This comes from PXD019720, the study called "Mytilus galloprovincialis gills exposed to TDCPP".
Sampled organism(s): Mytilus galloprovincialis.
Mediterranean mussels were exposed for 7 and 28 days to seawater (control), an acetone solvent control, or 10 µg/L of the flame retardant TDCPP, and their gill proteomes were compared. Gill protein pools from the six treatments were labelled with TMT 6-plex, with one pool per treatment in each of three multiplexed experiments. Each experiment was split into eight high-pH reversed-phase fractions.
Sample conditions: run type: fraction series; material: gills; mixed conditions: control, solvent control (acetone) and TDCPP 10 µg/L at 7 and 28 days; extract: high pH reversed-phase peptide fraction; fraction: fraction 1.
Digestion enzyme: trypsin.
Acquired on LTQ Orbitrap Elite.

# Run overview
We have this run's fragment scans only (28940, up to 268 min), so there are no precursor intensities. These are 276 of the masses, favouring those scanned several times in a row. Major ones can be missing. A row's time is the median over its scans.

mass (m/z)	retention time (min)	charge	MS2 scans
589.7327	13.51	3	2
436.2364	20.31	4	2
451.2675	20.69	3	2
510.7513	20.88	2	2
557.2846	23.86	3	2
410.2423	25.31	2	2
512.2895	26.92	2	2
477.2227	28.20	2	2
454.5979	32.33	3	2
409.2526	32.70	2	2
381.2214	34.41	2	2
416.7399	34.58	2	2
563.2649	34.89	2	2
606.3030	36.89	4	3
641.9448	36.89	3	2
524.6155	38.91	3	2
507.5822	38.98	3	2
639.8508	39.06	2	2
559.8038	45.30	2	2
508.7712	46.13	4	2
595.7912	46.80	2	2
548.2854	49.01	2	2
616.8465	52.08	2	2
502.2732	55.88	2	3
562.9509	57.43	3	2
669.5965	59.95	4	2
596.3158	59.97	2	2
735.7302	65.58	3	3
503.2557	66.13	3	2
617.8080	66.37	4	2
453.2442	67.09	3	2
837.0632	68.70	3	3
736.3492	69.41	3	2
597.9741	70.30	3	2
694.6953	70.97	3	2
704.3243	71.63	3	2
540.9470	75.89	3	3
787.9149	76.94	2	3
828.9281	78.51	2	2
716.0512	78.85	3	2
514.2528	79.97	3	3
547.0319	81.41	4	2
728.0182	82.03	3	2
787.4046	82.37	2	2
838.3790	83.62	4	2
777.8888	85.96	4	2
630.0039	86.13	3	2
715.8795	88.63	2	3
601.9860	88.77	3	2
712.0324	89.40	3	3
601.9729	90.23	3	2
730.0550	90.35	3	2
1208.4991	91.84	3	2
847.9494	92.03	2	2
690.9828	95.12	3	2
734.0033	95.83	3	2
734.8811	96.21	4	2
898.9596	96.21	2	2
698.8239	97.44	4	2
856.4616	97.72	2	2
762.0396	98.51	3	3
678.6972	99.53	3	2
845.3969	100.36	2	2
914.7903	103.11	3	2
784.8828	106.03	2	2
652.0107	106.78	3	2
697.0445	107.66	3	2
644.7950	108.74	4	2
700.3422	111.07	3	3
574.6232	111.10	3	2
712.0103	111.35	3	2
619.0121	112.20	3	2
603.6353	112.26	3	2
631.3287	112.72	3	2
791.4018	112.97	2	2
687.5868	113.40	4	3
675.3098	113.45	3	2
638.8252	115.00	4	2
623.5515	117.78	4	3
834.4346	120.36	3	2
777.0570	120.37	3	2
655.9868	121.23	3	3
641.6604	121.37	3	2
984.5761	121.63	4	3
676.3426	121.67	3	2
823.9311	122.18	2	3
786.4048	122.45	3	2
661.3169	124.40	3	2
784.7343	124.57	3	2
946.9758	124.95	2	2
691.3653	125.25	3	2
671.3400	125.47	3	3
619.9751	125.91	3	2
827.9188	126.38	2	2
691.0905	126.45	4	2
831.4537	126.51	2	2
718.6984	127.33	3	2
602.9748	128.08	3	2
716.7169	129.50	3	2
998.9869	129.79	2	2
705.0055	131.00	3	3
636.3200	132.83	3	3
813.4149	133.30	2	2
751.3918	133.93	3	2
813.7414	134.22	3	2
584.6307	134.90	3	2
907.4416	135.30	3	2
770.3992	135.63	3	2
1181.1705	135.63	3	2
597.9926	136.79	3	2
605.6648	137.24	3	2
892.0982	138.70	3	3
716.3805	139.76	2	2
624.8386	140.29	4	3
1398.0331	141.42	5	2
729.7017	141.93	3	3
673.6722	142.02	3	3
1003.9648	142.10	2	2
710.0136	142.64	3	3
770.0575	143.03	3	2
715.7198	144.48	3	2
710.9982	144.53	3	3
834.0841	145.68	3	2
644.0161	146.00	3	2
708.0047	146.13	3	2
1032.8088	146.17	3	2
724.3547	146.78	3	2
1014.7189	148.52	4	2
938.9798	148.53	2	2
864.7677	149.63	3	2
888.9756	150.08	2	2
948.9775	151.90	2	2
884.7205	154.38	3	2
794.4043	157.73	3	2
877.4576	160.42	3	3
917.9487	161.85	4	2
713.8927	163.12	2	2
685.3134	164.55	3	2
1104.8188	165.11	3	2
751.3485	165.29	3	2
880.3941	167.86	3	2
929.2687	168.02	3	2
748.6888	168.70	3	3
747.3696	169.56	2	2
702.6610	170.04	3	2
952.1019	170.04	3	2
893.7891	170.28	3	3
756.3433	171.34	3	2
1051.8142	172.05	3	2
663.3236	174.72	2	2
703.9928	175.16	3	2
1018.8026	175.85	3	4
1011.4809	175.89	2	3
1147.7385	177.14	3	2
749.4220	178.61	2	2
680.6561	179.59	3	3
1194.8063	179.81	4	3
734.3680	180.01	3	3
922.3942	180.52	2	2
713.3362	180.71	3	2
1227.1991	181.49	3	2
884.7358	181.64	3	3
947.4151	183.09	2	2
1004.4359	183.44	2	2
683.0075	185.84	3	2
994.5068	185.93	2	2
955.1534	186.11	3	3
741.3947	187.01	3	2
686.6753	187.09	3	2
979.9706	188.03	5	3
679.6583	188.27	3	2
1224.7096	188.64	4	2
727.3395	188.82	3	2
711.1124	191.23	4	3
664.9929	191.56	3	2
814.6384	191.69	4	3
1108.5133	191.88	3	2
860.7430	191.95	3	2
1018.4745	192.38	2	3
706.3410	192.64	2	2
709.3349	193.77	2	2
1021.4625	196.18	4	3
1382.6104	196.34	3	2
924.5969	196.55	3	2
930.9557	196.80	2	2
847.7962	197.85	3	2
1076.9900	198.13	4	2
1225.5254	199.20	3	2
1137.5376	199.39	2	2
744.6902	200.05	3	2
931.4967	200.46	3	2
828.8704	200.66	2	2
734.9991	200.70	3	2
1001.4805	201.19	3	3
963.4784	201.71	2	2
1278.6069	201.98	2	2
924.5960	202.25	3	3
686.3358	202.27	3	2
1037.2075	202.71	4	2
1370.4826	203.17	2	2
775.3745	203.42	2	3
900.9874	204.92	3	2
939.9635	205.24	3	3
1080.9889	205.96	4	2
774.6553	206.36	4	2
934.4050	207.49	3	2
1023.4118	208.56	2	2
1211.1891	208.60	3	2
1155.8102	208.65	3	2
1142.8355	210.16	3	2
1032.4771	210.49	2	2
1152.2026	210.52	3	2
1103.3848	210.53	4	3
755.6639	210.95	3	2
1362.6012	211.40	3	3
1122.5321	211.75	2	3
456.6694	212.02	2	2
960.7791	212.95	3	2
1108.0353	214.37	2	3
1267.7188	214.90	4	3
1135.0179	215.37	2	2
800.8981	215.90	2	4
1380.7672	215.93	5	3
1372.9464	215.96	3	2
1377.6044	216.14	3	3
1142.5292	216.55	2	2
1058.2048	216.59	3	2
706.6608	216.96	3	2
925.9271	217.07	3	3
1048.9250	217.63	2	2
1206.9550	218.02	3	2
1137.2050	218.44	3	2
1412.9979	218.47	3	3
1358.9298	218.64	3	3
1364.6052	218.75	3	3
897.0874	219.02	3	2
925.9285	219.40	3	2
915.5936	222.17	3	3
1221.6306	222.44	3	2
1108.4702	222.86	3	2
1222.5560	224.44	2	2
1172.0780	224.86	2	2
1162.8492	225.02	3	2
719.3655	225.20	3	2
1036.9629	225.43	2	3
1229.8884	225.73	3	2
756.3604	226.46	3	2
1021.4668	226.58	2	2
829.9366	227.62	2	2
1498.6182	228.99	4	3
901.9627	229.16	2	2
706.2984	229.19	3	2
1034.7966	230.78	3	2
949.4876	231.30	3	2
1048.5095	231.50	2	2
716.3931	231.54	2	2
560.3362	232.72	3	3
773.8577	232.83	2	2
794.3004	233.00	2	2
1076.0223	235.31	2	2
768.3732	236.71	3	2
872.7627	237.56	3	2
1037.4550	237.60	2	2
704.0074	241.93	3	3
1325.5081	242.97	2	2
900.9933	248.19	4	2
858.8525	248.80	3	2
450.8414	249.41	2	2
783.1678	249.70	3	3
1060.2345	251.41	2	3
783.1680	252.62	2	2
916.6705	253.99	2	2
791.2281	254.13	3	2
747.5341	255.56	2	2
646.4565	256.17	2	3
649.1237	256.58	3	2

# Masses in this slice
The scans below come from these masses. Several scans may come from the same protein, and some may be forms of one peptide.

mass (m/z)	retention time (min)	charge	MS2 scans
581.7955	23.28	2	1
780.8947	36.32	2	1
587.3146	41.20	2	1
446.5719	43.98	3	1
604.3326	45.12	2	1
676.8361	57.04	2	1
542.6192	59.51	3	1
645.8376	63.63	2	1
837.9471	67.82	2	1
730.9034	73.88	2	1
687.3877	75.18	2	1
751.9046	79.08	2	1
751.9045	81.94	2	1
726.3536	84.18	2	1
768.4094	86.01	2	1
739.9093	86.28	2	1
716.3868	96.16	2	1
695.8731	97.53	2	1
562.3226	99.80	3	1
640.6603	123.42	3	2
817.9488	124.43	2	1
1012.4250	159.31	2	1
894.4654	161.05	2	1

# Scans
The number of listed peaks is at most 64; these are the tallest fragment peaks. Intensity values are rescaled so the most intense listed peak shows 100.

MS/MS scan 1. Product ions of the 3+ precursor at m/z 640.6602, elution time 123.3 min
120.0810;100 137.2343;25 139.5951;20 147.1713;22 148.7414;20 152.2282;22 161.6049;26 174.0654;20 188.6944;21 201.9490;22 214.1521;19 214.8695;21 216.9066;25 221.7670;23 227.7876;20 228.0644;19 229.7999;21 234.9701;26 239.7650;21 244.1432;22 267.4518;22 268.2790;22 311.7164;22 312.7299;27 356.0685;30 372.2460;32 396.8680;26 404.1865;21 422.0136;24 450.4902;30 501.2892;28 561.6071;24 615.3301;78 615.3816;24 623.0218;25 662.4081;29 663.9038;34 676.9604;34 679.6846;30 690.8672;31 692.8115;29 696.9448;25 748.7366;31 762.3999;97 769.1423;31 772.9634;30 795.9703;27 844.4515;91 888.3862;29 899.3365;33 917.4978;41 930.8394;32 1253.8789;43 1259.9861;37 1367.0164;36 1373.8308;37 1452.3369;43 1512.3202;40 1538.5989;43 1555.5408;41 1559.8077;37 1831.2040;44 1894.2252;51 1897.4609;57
Explained peaks:
| m/z | ion |
|---|---|
| 120.08 | immonium F |
| 762.40 | b5 |
| 844.45 | y7 |
| 615.33 | b4 |
| 372.25 | b2 |
| 501.29 | b3 |
| 615.38 | y5 |
Top hit: (tmt)-AAENFNAENDVEVLR
P(correct): 90%
Next best: none close

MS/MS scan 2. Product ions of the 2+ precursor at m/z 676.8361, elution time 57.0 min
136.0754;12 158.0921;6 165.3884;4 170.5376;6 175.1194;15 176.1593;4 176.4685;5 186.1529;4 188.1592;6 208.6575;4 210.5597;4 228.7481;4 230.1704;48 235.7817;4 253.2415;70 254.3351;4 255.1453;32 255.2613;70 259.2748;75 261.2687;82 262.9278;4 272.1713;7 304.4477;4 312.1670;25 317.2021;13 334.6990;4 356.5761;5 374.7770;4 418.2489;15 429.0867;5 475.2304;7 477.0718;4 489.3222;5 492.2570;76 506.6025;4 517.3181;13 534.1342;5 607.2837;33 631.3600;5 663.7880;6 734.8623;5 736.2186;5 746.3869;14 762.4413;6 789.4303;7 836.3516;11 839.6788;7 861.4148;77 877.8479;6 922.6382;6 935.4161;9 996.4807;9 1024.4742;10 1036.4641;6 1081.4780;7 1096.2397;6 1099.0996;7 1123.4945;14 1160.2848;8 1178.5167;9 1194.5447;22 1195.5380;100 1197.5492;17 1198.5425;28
Explained peaks:
| m/z | ion |
|---|---|
| 861.41 | b6 |
| 492.26 | y4 |
| 230.17 | tag ion |
| 607.28 | y5 |
| 255.15 | y2-NH3 |
| 312.17 | y3-NH3 |
| 418.25 | b2 |
| 175.12 | y1 |
| 746.39 | b5 |
| 517.32 | b3 |
| 317.20 | b1 |
| 136.08 | immonium Y |
| 836.35 | y7 |
| 1024.47 | b7 |
| 935.42 | y8 |
| 996.48 | a7 |
| 475.23 | y4-NH3 |
| 272.17 | y2 |
| 1036.46 | y9 |
| 158.09 | y1-NH3 |
| 631.36 | b4 |
| 489.32 | a3 |
Top hit: (tmt)-STVNDDYGPR
P(correct): 99%
Next best: none close

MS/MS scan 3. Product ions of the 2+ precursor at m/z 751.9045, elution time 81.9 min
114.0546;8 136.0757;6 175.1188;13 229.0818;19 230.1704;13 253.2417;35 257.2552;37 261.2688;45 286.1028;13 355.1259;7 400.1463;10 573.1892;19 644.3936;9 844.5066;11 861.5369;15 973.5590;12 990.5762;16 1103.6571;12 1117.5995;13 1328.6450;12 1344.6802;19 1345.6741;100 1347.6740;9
Explained peaks:
| m/z | ion |
|---|---|
| 229.08 | b2 |
| 990.58 | y6 |
| 861.54 | y5 |
| 286.10 | b3 |
| 175.12 | y1 |
| 230.17 | tag ion |
| 1103.66 | y7 |
| 973.56 | y6-NH3 |
| 844.51 | y5-NH3 |
| 400.15 | b4 |
| 644.39 | y3-NH3 |
| 114.05 | b1 |
Top hit: (ac)-ADGNLETVEK(tmt)R
P(correct): 99%
Next best: none close

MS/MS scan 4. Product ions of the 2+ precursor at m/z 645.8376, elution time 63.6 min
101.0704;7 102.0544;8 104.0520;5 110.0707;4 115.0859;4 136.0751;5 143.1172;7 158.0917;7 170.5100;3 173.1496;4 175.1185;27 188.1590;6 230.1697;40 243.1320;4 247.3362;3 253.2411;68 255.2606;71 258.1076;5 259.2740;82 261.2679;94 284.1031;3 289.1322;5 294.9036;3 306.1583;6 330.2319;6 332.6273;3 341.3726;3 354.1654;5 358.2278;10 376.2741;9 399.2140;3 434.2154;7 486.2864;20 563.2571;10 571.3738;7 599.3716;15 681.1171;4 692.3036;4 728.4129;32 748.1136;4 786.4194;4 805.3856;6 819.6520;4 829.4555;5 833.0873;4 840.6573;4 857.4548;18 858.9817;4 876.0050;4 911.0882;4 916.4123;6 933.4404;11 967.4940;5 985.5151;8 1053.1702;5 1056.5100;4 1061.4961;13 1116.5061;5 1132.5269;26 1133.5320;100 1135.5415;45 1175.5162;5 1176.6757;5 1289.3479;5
Explained peaks:
| m/z | ion |
|---|---|
| 230.17 | tag ion |
| 728.41 | b4 |
| 175.12 | y1 |
| 486.29 | b2 |
| 857.45 | b5 |
| 599.37 | b3 |
| 933.44 | y7 |
| 358.23 | b1 |
| 563.26 | y4 |
| 102.05 | immonium E |
| 985.52 | b6 |
| 571.37 | a3 |
| 434.22 | y3 |
| 158.09 | y1-NH3 |
| 101.07 | immonium Q |
| 805.39 | y6 |
| 330.23 | a1 |
| 306.16 | y2 |
| 916.41 | y7-NH3 |
| 829.46 | a5 |
| 289.13 | y2-NH3 |
| 967.49 | b6-H2O |
| 104.05 | immonium M |
| 692.30 | y5 |
Top hit: (tmt)-QQLEEQMR
P(correct): 99%
Next best: none close

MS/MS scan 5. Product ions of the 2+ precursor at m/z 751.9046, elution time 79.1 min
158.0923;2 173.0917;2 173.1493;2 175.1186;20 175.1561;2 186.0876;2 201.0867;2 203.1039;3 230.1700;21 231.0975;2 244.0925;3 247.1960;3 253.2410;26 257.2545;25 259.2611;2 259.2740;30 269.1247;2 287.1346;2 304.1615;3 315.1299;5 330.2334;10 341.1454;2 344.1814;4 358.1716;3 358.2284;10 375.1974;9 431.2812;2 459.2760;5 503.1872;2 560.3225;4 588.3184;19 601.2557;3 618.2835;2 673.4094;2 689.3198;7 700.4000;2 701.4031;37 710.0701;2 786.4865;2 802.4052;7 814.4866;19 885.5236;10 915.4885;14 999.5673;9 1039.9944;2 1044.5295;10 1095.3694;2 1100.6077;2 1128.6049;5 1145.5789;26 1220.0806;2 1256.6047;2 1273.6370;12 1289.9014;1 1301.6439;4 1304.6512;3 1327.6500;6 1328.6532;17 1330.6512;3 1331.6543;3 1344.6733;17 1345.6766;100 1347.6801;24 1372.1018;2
Explained peaks:
| m/z | ion |
|---|---|
| 701.40 | b4 |
| 1145.58 | y10 |
| 230.17 | tag ion |
| 175.12 | y1 |
| 814.49 | b5 |
| 588.32 | b3 |
| 915.49 | y8 |
| 358.23 | b1 |
| 330.23 | a1 |
| 885.52 | b6 |
| 1044.53 | y9 |
| 999.57 | b7 |
| 375.20 | y3 |
| 689.32 | y6 |
| 802.41 | y7 |
| 459.28 | b2 |
| 1128.60 | b8 |
| 315.13 | int ANE |
| 344.18 | int TEL |
| 560.32 | a3 |
| 203.10 | int TE-CO |
| 601.26 | y5-NH3 |
| 244.09 | int NE |
| 304.16 | y2 |
| 358.17 | y3-NH3 |
| 158.09 | y1-NH3 |
| 231.10 | int TE |
| 1100.61 | a8 |
| 287.13 | y2-NH3 |
| 673.41 | a4 |
| 431.28 | a2 |
| 201.09 | int EA |
| 786.49 | a5 |
| 186.09 | int AN |
| 618.28 | y5 |
| 173.09 | int EA-CO |
Top hit: (tmt)-QTELIANEAER
P(correct): 99%
Next best: none close

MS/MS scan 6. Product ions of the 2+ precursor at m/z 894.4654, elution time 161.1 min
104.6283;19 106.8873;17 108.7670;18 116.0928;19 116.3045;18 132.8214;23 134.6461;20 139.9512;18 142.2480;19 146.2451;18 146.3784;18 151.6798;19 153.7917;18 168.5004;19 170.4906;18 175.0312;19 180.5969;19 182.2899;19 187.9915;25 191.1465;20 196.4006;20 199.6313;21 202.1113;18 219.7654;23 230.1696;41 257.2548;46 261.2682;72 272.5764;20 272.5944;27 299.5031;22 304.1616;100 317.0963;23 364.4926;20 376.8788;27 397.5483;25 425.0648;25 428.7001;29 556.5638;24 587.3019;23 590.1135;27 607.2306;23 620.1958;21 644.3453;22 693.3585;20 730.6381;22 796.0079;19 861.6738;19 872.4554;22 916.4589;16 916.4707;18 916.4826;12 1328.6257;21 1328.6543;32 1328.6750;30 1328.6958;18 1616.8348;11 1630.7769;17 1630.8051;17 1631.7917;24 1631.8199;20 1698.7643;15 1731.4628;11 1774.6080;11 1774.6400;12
Explained peaks:
| m/z | ion |
|---|---|
| 304.16 | y2 |
| 230.17 | tag ion |
| 1328.68 | y12 |
| 872.46 | b6 |
| 644.35 | b4 |
| 916.47 | y8 |
Top hit: (tmt)-ETPSLDALLEADER
P(correct): 90%
Next best: none close

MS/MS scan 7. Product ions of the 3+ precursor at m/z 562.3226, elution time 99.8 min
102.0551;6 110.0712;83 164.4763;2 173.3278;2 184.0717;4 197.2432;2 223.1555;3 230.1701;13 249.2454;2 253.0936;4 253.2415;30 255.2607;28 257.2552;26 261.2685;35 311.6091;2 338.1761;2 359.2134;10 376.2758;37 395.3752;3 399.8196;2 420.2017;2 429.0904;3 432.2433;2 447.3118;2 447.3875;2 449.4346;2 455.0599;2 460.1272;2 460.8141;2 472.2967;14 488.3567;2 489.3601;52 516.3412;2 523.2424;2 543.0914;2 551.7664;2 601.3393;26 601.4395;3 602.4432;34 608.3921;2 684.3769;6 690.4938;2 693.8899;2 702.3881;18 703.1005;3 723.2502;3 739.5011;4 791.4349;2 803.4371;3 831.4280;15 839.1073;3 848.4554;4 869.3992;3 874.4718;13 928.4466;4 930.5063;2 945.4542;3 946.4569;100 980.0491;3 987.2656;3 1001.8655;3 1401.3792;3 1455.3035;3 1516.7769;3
Explained peaks:
| m/z | ion |
|---|---|
| 946.46 | b6 |
| 110.07 | immonium H |
| 489.36 | y2 |
| 376.28 | y1 |
| 602.44 | y3 |
| 601.34 | b3 |
| 702.39 | b4 |
| 831.43 | b5 |
| 472.30 | b2 |
| 230.17 | tag ion |
| 359.21 | b1 |
| 102.06 | immonium E |
| 684.38 | b4-H2O |
| 928.45 | b6-H2O |
| 253.09 | int DH |
| 739.50 | y4 |
| 803.44 | a5 |
Top hit: (tmt)-EIETEDHLLK(tmt)
P(correct): 99%
Next best: none close

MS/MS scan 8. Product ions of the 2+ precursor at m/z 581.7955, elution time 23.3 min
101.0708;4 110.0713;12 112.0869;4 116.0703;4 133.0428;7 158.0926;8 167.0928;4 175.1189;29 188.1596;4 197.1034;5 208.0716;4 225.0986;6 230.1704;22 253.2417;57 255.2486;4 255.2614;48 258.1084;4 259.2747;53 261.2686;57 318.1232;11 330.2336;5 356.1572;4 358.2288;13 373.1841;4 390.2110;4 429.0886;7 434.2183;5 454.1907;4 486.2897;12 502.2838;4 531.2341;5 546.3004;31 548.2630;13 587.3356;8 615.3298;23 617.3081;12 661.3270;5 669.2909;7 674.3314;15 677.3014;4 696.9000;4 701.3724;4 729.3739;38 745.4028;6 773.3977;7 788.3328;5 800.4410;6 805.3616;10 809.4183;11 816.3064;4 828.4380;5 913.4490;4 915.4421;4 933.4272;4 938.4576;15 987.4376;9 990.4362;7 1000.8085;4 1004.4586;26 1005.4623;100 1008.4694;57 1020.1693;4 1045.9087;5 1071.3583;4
Explained peaks:
| m/z | ion |
|---|---|
| 729.37 | b4 |
| 175.12 | y1 |
| 615.33 | b3 |
| 230.17 | tag ion |
| 358.23 | b1 |
| 548.26 | y4 |
| 486.29 | b2 |
| 318.12 | y2-NH3 |
| 805.36 | y6 |
| 158.09 | y1-NH3 |
| 587.34 | a3 |
| 133.04 | immonium C(cam) |
| 800.44 | a5 |
| 531.23 | y4-NH3 |
| 434.22 | y3 |
| 330.23 | a1 |
| 788.33 | y6-NH3 |
| 828.44 | b5 |
| 101.07 | immonium Q |
| 112.09 | immonium R-NH3 |
| 677.30 | y5 |
Top hit: (tmt)-QQENVC(cam)R
P(correct): 99%
Next best: none close

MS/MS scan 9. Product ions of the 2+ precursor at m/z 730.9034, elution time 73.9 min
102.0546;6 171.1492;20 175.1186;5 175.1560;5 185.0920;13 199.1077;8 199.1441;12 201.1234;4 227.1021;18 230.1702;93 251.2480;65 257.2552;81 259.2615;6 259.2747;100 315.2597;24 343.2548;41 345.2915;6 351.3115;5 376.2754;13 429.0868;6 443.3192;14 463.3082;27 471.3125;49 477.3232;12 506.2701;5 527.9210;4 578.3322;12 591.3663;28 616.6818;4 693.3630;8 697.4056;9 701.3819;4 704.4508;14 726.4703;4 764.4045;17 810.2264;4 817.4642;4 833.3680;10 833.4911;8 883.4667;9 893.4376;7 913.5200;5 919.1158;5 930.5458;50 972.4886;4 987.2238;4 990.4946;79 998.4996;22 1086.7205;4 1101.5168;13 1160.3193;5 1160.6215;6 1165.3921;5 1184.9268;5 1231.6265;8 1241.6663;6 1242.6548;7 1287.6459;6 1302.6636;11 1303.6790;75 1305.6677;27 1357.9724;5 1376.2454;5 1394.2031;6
Explained peaks:
| m/z | ion |
|---|---|
| 230.17 | tag ion |
| 990.49 | y7 |
| 471.31 | b2 |
| 343.25 | b1 |
| 463.31 | y2 |
| 315.26 | a1 |
| 998.50 | b7 |
| 764.40 | y5 |
| 443.32 | a2 |
| 1101.52 | y8-NH3 |
| 578.33 | y3 |
| 697.41 | b4 |
| 883.47 | b6 |
| 693.36 | y4 |
| 893.44 | y6 |
| 102.05 | immonium E |
| 972.49 | y7-H2O |
Top hit: (tmt)-LQPEADDK(tmt)S
P(correct): 99%
Next best: none close

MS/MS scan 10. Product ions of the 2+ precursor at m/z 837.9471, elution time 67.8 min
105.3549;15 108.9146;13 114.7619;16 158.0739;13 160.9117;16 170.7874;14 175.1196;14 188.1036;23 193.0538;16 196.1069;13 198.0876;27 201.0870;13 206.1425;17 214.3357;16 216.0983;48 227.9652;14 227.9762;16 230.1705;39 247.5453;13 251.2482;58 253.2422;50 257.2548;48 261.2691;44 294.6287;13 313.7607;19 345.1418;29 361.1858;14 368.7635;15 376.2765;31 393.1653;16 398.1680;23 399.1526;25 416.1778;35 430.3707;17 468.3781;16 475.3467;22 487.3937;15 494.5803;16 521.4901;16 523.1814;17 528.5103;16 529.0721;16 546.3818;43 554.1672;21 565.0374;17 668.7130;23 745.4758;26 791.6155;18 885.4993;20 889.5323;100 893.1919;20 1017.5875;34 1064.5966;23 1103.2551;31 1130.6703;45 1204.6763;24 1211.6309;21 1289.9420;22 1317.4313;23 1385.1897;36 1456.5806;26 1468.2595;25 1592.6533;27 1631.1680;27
Explained peaks:
| m/z | ion |
|---|---|
| 889.53 | y7 |
| 216.10 | b2 |
| 1130.67 | y9 |
| 546.38 | y3 |
| 230.17 | tag ion |
| 416.18 | b4 |
| 1017.59 | y8 |
| 376.28 | y1 |
| 345.14 | b3 |
| 198.09 | b2-H2O |
| 745.48 | y5 |
| 399.15 | b4-NH3 |
| 188.10 | a2 |
| 398.17 | b4-H2O |
| 475.35 | y2 |
Top hit: NTEAEIQGSQAAVK(tmt)
P(correct): 99%
Next best: none close

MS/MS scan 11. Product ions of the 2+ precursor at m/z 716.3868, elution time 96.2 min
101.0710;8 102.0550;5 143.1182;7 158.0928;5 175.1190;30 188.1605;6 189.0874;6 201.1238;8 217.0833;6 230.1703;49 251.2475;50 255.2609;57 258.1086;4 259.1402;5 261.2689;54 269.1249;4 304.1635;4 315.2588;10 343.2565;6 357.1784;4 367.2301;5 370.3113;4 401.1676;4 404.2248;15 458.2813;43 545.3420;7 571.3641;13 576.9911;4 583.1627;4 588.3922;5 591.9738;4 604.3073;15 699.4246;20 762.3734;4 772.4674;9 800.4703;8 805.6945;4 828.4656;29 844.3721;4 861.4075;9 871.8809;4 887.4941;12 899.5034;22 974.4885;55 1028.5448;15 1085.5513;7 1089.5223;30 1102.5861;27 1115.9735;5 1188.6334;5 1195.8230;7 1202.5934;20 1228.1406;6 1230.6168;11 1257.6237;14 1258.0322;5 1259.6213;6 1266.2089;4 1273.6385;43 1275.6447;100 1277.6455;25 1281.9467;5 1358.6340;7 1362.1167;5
Explained peaks:
| m/z | ion |
|---|---|
| 974.49 | y8 |
| 230.17 | tag ion |
| 458.28 | b2 |
| 175.12 | y1 |
| 1089.52 | y9 |
| 828.47 | b5 |
| 899.50 | b6 |
| 699.42 | b4 |
| 604.31 | y5 |
| 1028.54 | b7 |
| 404.22 | y3 |
| 571.36 | b3 |
| 315.26 | a1 |
| 861.41 | y7 |
| 800.47 | a5 |
| 101.07 | immonium Q |
| 343.26 | b1 |
| 102.06 | immonium E |
| 158.09 | y1-NH3 |
| 844.37 | y7-NH3 |
| 357.18 | int DLQ |
Top hit: (tmt)-IDLQEAETQR
P(correct): 99%
Next best: none close

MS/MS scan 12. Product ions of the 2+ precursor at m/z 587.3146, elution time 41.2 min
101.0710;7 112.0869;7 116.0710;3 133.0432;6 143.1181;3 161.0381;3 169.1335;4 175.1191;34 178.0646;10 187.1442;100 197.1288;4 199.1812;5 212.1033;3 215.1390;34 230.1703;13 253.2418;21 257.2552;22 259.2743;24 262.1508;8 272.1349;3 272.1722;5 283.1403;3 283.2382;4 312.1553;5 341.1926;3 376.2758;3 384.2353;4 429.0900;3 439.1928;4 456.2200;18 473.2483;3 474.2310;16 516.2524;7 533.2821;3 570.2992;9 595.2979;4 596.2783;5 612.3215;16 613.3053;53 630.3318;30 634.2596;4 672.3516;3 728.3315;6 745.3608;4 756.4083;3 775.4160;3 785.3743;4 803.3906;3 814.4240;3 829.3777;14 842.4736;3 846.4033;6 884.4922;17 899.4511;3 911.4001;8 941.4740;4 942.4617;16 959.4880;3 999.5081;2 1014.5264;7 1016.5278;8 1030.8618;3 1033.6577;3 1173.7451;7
Explained peaks:
| m/z | ion |
|---|---|
| 187.14 | a2 |
| 613.31 | y5-NH3 |
| 215.14 | b2 |
| 175.12 | y1 |
| 630.33 | y5 |
| 456.22 | int DPSR |
| 884.49 | b8 |
| 942.46 | y8-NH3 |
| 612.32 | y5-H2O |
| 829.38 | y7-NH3 |
| 112.09 | immonium R-NH3 |
| 516.25 | y4-NH3 |
| 728.33 | y6-NH3 |
| 846.40 | y7 |
| 941.47 | y8-H2O |
| 745.36 | y6 |
| 197.13 | b2-H2O |
| 341.19 | int PSR |
| 959.49 | y8 |
| 272.13 | y2-H2O |
| 533.28 | y4 |
| 999.51 | b9 |
Top hit: TLLTDPSRDR
P(correct): 99%
Next best: none close

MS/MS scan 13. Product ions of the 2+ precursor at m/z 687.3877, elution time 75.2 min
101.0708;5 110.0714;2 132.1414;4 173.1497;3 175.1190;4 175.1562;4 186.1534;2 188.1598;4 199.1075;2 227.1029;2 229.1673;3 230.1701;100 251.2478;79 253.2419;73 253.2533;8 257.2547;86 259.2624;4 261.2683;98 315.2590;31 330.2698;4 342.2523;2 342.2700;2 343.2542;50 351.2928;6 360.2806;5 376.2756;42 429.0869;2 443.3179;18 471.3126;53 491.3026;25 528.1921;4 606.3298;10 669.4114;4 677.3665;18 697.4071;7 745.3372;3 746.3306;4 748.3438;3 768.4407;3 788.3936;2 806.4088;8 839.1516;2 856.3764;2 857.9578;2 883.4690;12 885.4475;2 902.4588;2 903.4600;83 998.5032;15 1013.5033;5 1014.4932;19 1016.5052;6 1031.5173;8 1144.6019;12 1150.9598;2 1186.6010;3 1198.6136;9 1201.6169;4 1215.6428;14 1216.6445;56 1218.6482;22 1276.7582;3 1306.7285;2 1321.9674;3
Compared with scan 9, the neutral mass is about 87.03 Da lighter. Recurring here: scan 9's b1, b2, b4, b6 and b7. Moved by the same mass: that scan's y2 to 376.28 (y1 here), y3 to 491.30 (y2 here), y4 to 606.33 (y3 here), y5 to 677.37 (y4 here), y6 to 806.41 (y5 here).
Explained peaks:
| m/z | ion |
|---|---|
| 230.17 | tag ion |
| 903.46 | y6 |
| 471.31 | b2 |
| 343.25 | b1 |
| 376.28 | y1 |
| 315.26 | a1 |
| 491.30 | y2 |
| 1014.49 | y7-NH3 |
| 443.32 | a2 |
| 677.37 | y4 |
| 998.50 | b7 |
| 883.47 | b6 |
| 606.33 | y3 |
| 1031.52 | y7 |
| 806.41 | y5 |
| 697.41 | b4 |
| 1013.50 | y7-H2O |
| 101.07 | immonium Q |
| 669.41 | a4 |
| 528.19 | int PEADD |
| 768.44 | b5 |
| 788.39 | y5-H2O |
| 885.45 | y6-H2O |
Top hit: (tmt)-LQPEADDK(tmt)
P(correct): 99%
Next best: none close

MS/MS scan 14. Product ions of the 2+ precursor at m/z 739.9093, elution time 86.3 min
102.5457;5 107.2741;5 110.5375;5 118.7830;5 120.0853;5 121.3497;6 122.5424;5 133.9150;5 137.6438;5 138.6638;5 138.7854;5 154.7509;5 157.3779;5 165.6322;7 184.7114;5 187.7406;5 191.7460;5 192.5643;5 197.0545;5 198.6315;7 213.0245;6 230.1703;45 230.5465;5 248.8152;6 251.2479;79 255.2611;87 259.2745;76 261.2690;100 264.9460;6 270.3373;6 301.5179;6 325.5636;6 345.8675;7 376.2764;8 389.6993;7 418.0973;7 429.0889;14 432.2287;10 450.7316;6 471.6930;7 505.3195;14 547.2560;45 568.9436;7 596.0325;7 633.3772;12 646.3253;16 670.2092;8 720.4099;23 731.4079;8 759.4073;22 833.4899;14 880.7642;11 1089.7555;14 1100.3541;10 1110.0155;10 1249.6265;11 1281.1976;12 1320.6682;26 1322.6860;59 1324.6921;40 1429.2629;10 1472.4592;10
Explained peaks:
| m/z | ion |
|---|---|
| 547.26 | b3 |
| 230.17 | tag ion |
| 720.41 | y4 |
| 759.41 | b5 |
| 646.33 | b4 |
| 833.49 | y5 |
| 505.32 | y2 |
| 633.38 | y3 |
| 432.23 | b2 |
| 376.28 | y1 |
Top hit: (tmt)-SDDVLSQEK(tmt)
P(correct): 99%
Next best: none close

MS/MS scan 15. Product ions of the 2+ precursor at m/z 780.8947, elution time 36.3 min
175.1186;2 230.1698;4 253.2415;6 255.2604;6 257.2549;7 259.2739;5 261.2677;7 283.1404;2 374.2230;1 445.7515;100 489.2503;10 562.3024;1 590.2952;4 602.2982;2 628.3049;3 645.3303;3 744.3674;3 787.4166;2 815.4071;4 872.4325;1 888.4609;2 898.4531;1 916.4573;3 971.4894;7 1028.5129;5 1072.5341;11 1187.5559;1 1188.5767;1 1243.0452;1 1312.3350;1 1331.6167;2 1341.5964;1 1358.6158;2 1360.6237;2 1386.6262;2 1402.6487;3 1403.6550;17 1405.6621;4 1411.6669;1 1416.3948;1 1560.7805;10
Explained peaks:
| m/z | ion |
|---|---|
| 1072.53 | y11 |
| 489.25 | b3 |
| 1560.78 | parent |
| 971.49 | y10 |
| 815.41 | b7 |
| 230.17 | tag ion |
| 590.30 | b4 |
| 628.30 | y6-NH3 |
| 916.46 | b8 |
| 645.33 | y6 |
| 744.37 | b6 |
| 787.42 | a7 |
| 283.14 | int PGQ |
| 175.12 | y1 |
| 888.46 | a8 |
| 898.45 | b8-H2O |
| 1187.56 | y12 |
| 562.30 | a4 |
| 374.22 | b2 |
Top hit: (tmt)-GSDTPGATPGQSTR
P(correct): 99%
Next best: none close

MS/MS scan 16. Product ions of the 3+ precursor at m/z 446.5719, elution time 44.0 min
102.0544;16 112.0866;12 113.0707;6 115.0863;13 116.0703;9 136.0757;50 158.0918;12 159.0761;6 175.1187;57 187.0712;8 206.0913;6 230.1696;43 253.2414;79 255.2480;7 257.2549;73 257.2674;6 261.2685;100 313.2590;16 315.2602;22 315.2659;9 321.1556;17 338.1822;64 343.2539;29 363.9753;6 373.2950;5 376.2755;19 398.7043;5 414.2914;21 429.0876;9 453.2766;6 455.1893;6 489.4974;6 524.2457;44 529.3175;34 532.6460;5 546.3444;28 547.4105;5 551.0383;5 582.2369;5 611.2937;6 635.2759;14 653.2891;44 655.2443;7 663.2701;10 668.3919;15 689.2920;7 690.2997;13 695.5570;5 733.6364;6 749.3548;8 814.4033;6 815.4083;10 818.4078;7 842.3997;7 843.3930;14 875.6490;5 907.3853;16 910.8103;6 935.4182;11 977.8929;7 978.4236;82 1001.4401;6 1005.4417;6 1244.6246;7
Explained peaks:
| m/z | ion |
|---|---|
| 978.42 | y8-NH3 |
| 338.18 | y2 |
| 175.12 | y1 |
| 136.08 | immonium Y |
| 653.29 | y5 |
| 524.25 | y4 |
| 230.17 | tag ion |
| 529.32 | b3 |
| 343.25 | b1 |
| 315.26 | a1 |
| 414.29 | b2 |
| 321.16 | y2-NH3 |
| 102.05 | immonium E |
| 907.39 | y7-NH3 |
| 668.39 | b4-NH3 |
| 635.28 | y5-H2O |
| 158.09 | y1-NH3 |
| 112.09 | immonium R-NH3 |
| 187.07 | int AD |
| 159.08 | int AD-CO |
Top hit: (tmt)-IADREGEYR
P(correct): 99%
Next best: none close

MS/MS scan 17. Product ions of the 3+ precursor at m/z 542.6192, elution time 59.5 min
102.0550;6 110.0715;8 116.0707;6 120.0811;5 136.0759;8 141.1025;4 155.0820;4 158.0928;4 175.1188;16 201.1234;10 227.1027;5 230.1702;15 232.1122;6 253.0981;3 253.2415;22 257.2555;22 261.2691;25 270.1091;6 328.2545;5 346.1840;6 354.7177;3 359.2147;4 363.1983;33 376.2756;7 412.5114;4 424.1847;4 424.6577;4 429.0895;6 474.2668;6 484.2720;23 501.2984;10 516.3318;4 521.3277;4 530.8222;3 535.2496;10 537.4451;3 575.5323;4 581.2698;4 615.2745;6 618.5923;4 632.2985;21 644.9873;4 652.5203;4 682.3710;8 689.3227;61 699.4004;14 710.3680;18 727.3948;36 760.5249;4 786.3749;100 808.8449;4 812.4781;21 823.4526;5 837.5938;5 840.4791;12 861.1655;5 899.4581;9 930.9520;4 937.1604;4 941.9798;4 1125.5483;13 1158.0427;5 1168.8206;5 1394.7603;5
Explained peaks:
| m/z | ion |
|---|---|
| 786.37 | y8 |
| 689.32 | y7 |
| 727.39 | b4 |
| 363.20 | y3 |
| 484.27 | b2-NH3 |
| 632.30 | y6 |
| 812.48 | a5 |
| 710.37 | b4-NH3 |
| 175.12 | y1 |
| 230.17 | tag ion |
| 699.40 | a4 |
| 1125.55 | y11 |
| 840.48 | b5 |
| 501.30 | b2 |
| 535.25 | y5 |
| 899.46 | y9 |
| 270.11 | int PGD |
| 615.27 | y6-NH3 |
| 102.06 | immonium E |
| 823.45 | b5-NH3 |
| 227.10 | int PE |
| 155.08 | int PG |
| 158.09 | y1-NH3 |
| 424.18 | int PGPGD |
Top hit: (tmt)-RDPELPGPGDSTR
P(correct): 99%
Next best: none close

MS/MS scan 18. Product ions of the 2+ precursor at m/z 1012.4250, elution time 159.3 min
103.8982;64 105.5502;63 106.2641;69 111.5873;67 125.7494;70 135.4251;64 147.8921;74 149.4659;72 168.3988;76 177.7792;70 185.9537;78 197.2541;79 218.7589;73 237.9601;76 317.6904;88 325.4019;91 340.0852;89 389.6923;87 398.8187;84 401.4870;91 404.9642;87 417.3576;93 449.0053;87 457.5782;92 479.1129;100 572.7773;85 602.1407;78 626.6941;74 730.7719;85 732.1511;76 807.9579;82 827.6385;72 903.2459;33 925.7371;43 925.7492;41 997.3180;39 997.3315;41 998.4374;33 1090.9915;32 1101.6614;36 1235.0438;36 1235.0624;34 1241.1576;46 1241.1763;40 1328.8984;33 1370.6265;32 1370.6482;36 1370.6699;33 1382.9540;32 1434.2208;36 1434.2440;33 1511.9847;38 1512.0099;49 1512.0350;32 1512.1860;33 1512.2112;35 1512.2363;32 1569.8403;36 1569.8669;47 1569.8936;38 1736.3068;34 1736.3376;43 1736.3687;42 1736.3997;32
Explained peaks: -
Top hit: no reliable match

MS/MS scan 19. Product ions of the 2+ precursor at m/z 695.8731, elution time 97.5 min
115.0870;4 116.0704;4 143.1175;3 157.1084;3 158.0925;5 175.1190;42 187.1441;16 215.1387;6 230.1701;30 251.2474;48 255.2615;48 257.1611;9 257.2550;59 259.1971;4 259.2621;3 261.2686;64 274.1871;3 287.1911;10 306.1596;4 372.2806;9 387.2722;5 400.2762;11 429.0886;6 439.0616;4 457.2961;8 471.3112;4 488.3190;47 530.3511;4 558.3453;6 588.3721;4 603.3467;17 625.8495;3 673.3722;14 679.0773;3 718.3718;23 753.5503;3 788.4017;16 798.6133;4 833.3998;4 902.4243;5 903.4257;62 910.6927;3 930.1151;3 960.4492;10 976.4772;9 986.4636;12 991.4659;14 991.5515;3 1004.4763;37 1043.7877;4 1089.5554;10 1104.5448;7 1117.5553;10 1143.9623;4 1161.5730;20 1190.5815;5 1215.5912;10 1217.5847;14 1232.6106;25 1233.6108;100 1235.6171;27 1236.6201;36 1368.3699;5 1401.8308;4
Explained peaks:
| m/z | ion |
|---|---|
| 903.43 | b7 |
| 488.32 | y4 |
| 175.12 | y1 |
| 1004.48 | b8 |
| 230.17 | tag ion |
| 718.37 | y6 |
| 603.35 | y5 |
| 788.40 | b6 |
| 991.47 | y9 |
| 673.37 | b5 |
| 986.46 | b8-H2O |
| 400.28 | b2 |
| 287.19 | b1 |
| 1117.56 | b9 |
| 1089.56 | a9 |
| 976.48 | a8 |
| 257.16 | y2-NH3 |
| 372.28 | a2 |
| 457.30 | b3 |
| 1104.54 | y10 |
| 558.35 | b4 |
| 387.27 | y3 |
| 158.09 | y1-NH3 |
| 833.40 | y7 |
| 259.20 | a1 |
| 530.35 | a4 |
| 157.11 | y1-H2O |
| 274.19 | y2 |
Top hit: (tmt)-GLGTDDDTLVR
P(correct): 99%
Next best: none close

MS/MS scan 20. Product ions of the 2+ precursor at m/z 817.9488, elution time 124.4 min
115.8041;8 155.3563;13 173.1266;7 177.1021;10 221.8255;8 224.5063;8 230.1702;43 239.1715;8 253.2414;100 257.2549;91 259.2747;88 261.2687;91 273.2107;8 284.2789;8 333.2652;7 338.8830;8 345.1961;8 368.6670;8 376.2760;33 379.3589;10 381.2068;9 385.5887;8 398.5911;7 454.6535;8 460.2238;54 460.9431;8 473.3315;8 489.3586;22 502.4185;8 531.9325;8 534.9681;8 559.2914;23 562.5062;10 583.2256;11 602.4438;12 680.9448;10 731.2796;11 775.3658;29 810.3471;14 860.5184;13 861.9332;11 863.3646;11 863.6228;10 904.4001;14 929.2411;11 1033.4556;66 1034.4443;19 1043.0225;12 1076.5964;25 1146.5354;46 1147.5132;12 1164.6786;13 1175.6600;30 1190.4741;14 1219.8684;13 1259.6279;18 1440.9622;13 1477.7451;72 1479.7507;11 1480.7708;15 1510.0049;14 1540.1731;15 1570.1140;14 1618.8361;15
Explained peaks:
| m/z | ion |
|---|---|
| 1033.46 | b7 |
| 460.22 | b2 |
| 1146.54 | b8 |
| 230.17 | tag ion |
| 376.28 | y1 |
| 1175.66 | y8 |
| 775.37 | b5 |
| 1076.60 | y7 |
| 559.29 | b3 |
| 489.36 | y2 |
| 1259.63 | b9 |
| 904.40 | b6 |
| 860.52 | y5 |
| 602.44 | y3 |
| 345.20 | b1 |
Top hit: (tmt)-DDVTDEELLK(tmt)
P(correct): 99%
Next best: none close

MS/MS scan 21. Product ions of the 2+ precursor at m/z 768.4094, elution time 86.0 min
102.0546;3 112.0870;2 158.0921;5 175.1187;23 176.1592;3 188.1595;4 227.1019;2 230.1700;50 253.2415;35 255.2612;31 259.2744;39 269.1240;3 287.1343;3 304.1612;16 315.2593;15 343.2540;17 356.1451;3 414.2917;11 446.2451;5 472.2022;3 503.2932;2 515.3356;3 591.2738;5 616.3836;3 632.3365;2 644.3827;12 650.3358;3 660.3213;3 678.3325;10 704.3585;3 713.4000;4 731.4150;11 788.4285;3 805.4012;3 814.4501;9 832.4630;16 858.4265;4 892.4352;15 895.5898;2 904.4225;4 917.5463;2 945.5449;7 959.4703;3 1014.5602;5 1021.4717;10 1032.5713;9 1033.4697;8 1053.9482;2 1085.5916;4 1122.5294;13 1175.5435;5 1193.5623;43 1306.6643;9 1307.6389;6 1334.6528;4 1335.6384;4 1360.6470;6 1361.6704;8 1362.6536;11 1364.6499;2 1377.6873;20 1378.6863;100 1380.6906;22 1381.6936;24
Explained peaks:
| m/z | ion |
|---|---|
| 230.17 | tag ion |
| 1193.56 | y11 |
| 175.12 | y1 |
| 343.25 | b1 |
| 304.16 | y2 |
| 832.46 | b6 |
| 892.44 | y8 |
| 315.26 | a1 |
| 1122.53 | y10 |
| 644.38 | b4 |
| 414.29 | b2 |
| 731.42 | b5 |
| 1021.47 | y9 |
| 1032.57 | b8 |
| 814.45 | b6-H2O |
| 945.54 | b7 |
| 1175.54 | y11-H2O |
| 591.27 | y5 |
| 1014.56 | b8-H2O |
| 158.09 | y1-NH3 |
| 1085.59 | b9-H2O |
| 713.40 | b5-H2O |
| 515.34 | b3 |
| 616.38 | a4 |
| 805.40 | y7 |
| 102.05 | immonium E |
| 287.13 | y2-NH3 |
| 704.36 | y6 |
| 112.09 | immonium R-NH3 |
| 917.55 | a7 |
Top hit: (tmt)-IATESTLSAEER
P(correct): 99%
Next best: none close
Probably mixed in: (tmt)-SEMTPEELSQR, charge 2, m/z 768.38; its peaks: b2 446.25, y4 503.29, y5 632.34, b4 678.33, y7 858.43, b6 904.42, b7 1033.47

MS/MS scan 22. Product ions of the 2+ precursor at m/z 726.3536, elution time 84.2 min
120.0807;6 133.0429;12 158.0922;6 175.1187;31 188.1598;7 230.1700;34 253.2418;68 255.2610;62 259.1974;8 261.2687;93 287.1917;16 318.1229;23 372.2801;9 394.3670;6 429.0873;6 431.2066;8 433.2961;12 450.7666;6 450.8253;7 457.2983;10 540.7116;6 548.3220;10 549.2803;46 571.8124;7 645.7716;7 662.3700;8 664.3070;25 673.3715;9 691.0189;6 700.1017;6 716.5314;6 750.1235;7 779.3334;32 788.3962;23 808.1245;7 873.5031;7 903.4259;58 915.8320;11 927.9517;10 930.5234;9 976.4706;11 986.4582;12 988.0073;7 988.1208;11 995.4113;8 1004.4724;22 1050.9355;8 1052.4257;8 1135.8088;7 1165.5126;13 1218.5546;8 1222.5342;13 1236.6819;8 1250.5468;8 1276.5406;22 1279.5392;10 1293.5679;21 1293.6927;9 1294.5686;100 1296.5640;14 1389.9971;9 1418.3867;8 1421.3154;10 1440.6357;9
Explained peaks:
| m/z | ion |
|---|---|
| 903.43 | b7 |
| 549.28 | y4 |
| 230.17 | tag ion |
| 779.33 | y6 |
| 175.12 | y1 |
| 664.31 | y5 |
| 318.12 | y2-NH3 |
| 788.40 | b6 |
| 1004.47 | b8 |
| 287.19 | b1 |
| 1165.51 | y10 |
| 986.46 | b8-H2O |
| 133.04 | immonium C(cam) |
| 976.47 | a8 |
| 457.30 | b3 |
| 673.37 | b5 |
| 372.28 | a2 |
| 431.21 | y3-NH3 |
| 259.20 | a1 |
| 1052.43 | y9 |
| 995.41 | y8 |
| 158.09 | y1-NH3 |
Top hit: (tmt)-GLGTDDDTLC(cam)R
P(correct): 99%
Next best: none close

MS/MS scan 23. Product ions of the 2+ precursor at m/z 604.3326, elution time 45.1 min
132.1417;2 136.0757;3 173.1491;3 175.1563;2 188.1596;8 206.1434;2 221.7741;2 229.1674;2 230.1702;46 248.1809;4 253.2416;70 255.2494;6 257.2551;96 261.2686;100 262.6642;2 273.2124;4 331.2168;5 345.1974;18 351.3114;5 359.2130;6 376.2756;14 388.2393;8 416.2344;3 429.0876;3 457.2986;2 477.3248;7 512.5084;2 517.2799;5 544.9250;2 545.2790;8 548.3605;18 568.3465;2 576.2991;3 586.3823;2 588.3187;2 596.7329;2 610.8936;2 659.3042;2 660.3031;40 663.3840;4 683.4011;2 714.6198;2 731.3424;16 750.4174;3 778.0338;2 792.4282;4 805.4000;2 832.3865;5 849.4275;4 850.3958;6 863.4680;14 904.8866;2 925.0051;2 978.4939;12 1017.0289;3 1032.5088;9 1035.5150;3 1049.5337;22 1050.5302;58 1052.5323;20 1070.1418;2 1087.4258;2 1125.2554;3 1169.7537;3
Explained peaks:
| m/z | ion |
|---|---|
| 230.17 | tag ion |
| 660.30 | b4 |
| 548.36 | y3 |
| 345.20 | b1 |
| 731.34 | b5 |
| 863.47 | y6 |
| 376.28 | y1 |
| 388.24 | a2 |
| 545.28 | b3 |
| 477.32 | y2 |
| 517.28 | a3 |
| 832.39 | b6 |
| 663.38 | y4 |
| 792.43 | y5 |
| 416.23 | b2 |
Top hit: (tmt)-DAEDATK(tmt)
P(correct): 99%
Next best: none close

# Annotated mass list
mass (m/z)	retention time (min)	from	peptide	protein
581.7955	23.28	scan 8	(tmt)-QQENVC(cam)R	Uncharacterized protein (A0A8B6H5N1)
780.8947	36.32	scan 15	(tmt)-GSDTPGATPGQSTR	Splicing factor 3B subunit 1 (A0A8B6BL43)
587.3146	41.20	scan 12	TLLTDPSRDR	Uncharacterized protein (A0A8B6D786)
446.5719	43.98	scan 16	(tmt)-IADREGEYR	Splicing factor 3B subunit 1 (A0A8B6BL43)
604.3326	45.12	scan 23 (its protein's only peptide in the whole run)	(tmt)-DAEDATK(tmt)	Splicing factor, arginine/serine-rich 3 (A0A8B6HGF0) (rests on one peptide)
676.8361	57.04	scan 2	(tmt)-STVNDDYGPR	Uncharacterized protein (A0A8B6H5N1)
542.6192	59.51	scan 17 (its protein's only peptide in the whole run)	(tmt)-RDPELPGPGDSTR	Hydrocephalus-inducing protein (A0A8B6GDL3) (rests on one peptide)
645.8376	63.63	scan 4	(tmt)-QQLEEQMR	Coiled-coil domain-containing protein 39 (A0A8B6DXB5)
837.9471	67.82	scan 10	NTEAEIQGSQAAVK(tmt)	Coiled-coil domain-containing protein 39 (A0A8B6DXB5)
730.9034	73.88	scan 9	(tmt)-LQPEADDK(tmt)S	Uncharacterized protein (A0A8B6D786)
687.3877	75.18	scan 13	(tmt)-LQPEADDK(tmt)	Uncharacterized protein (A0A8B6D786)
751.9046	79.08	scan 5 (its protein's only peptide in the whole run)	(tmt)-QTELIANEAER	Tropomyosin (A0A8B6F9D9) (rests on one peptide)
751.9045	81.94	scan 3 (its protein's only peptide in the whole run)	(ac)-ADGNLETVEK(tmt)R	Dynactin 3 (A0A8B6HTG9) (rests on one peptide)
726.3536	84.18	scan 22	(tmt)-GLGTDDDTLC(cam)R	Annexin (A0A8B6F861)
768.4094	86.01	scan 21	(tmt)-IATESTLSAEER	Coiled-coil domain-containing protein 39 (A0A8B6DXB5)
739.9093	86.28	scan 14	(tmt)-SDDVLSQEK(tmt)	Coiled-coil domain-containing protein 39 (A0A8B6DXB5)
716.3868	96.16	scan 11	(tmt)-IDLQEAETQR	Coiled-coil domain-containing protein 39 (A0A8B6DXB5)
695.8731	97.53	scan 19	(tmt)-GLGTDDDTLVR	Annexin (A0A8B6F861)
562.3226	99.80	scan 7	(tmt)-EIETEDHLLK(tmt)	Coiled-coil domain-containing protein 39 (A0A8B6DXB5)
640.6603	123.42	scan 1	(tmt)-AAENFNAENDVEVLR	Annexin (A0A8B6F861)
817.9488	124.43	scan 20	(tmt)-DDVTDEELLK(tmt)	Uncharacterized protein (A0A8B6D786)
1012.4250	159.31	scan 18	not assigned	-
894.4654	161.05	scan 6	(tmt)-ETPSLDALLEADER	Uncharacterized protein (A0A8B6D786)

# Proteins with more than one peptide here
- Scans 1, 19 and 22: 3 peptides of Annexin (MGAL_10B048093, A0A8B6F861). These scans cover residues 684-694, 786-800 and 1036-1046 of its 1108 residues.
- Scans 2 and 8: 2 peptides of Uncharacterized protein (MGAL_10B023232, A0A8B6H5N1). These scans cover residues 259-268 and 499-505 of its 680 residues.
- Scans 4, 7, 10, 11, 14 and 21: 6 peptides of Coiled-coil domain-containing protein 39 (MGAL_10B087466, A0A8B6DXB5). These scans cover residues 82-91, 298-307, 365-376, 421-434, 582-590 and 730-737 of its 1282 residues.
- Scans 6, 9, 12, 13 and 20: 5 peptides of Uncharacterized protein (MGAL_10B077959, A0A8B6D786). These scans cover residues 21-40, 53-66 and 160-168 of its 169 residues.
- Scans 15 and 16: 2 peptides of Splicing factor 3B subunit 1 (MGAL_10B092349B, A0A8B6BL43). These scans cover residues 105-113 and 237-250 of its 1393 residues.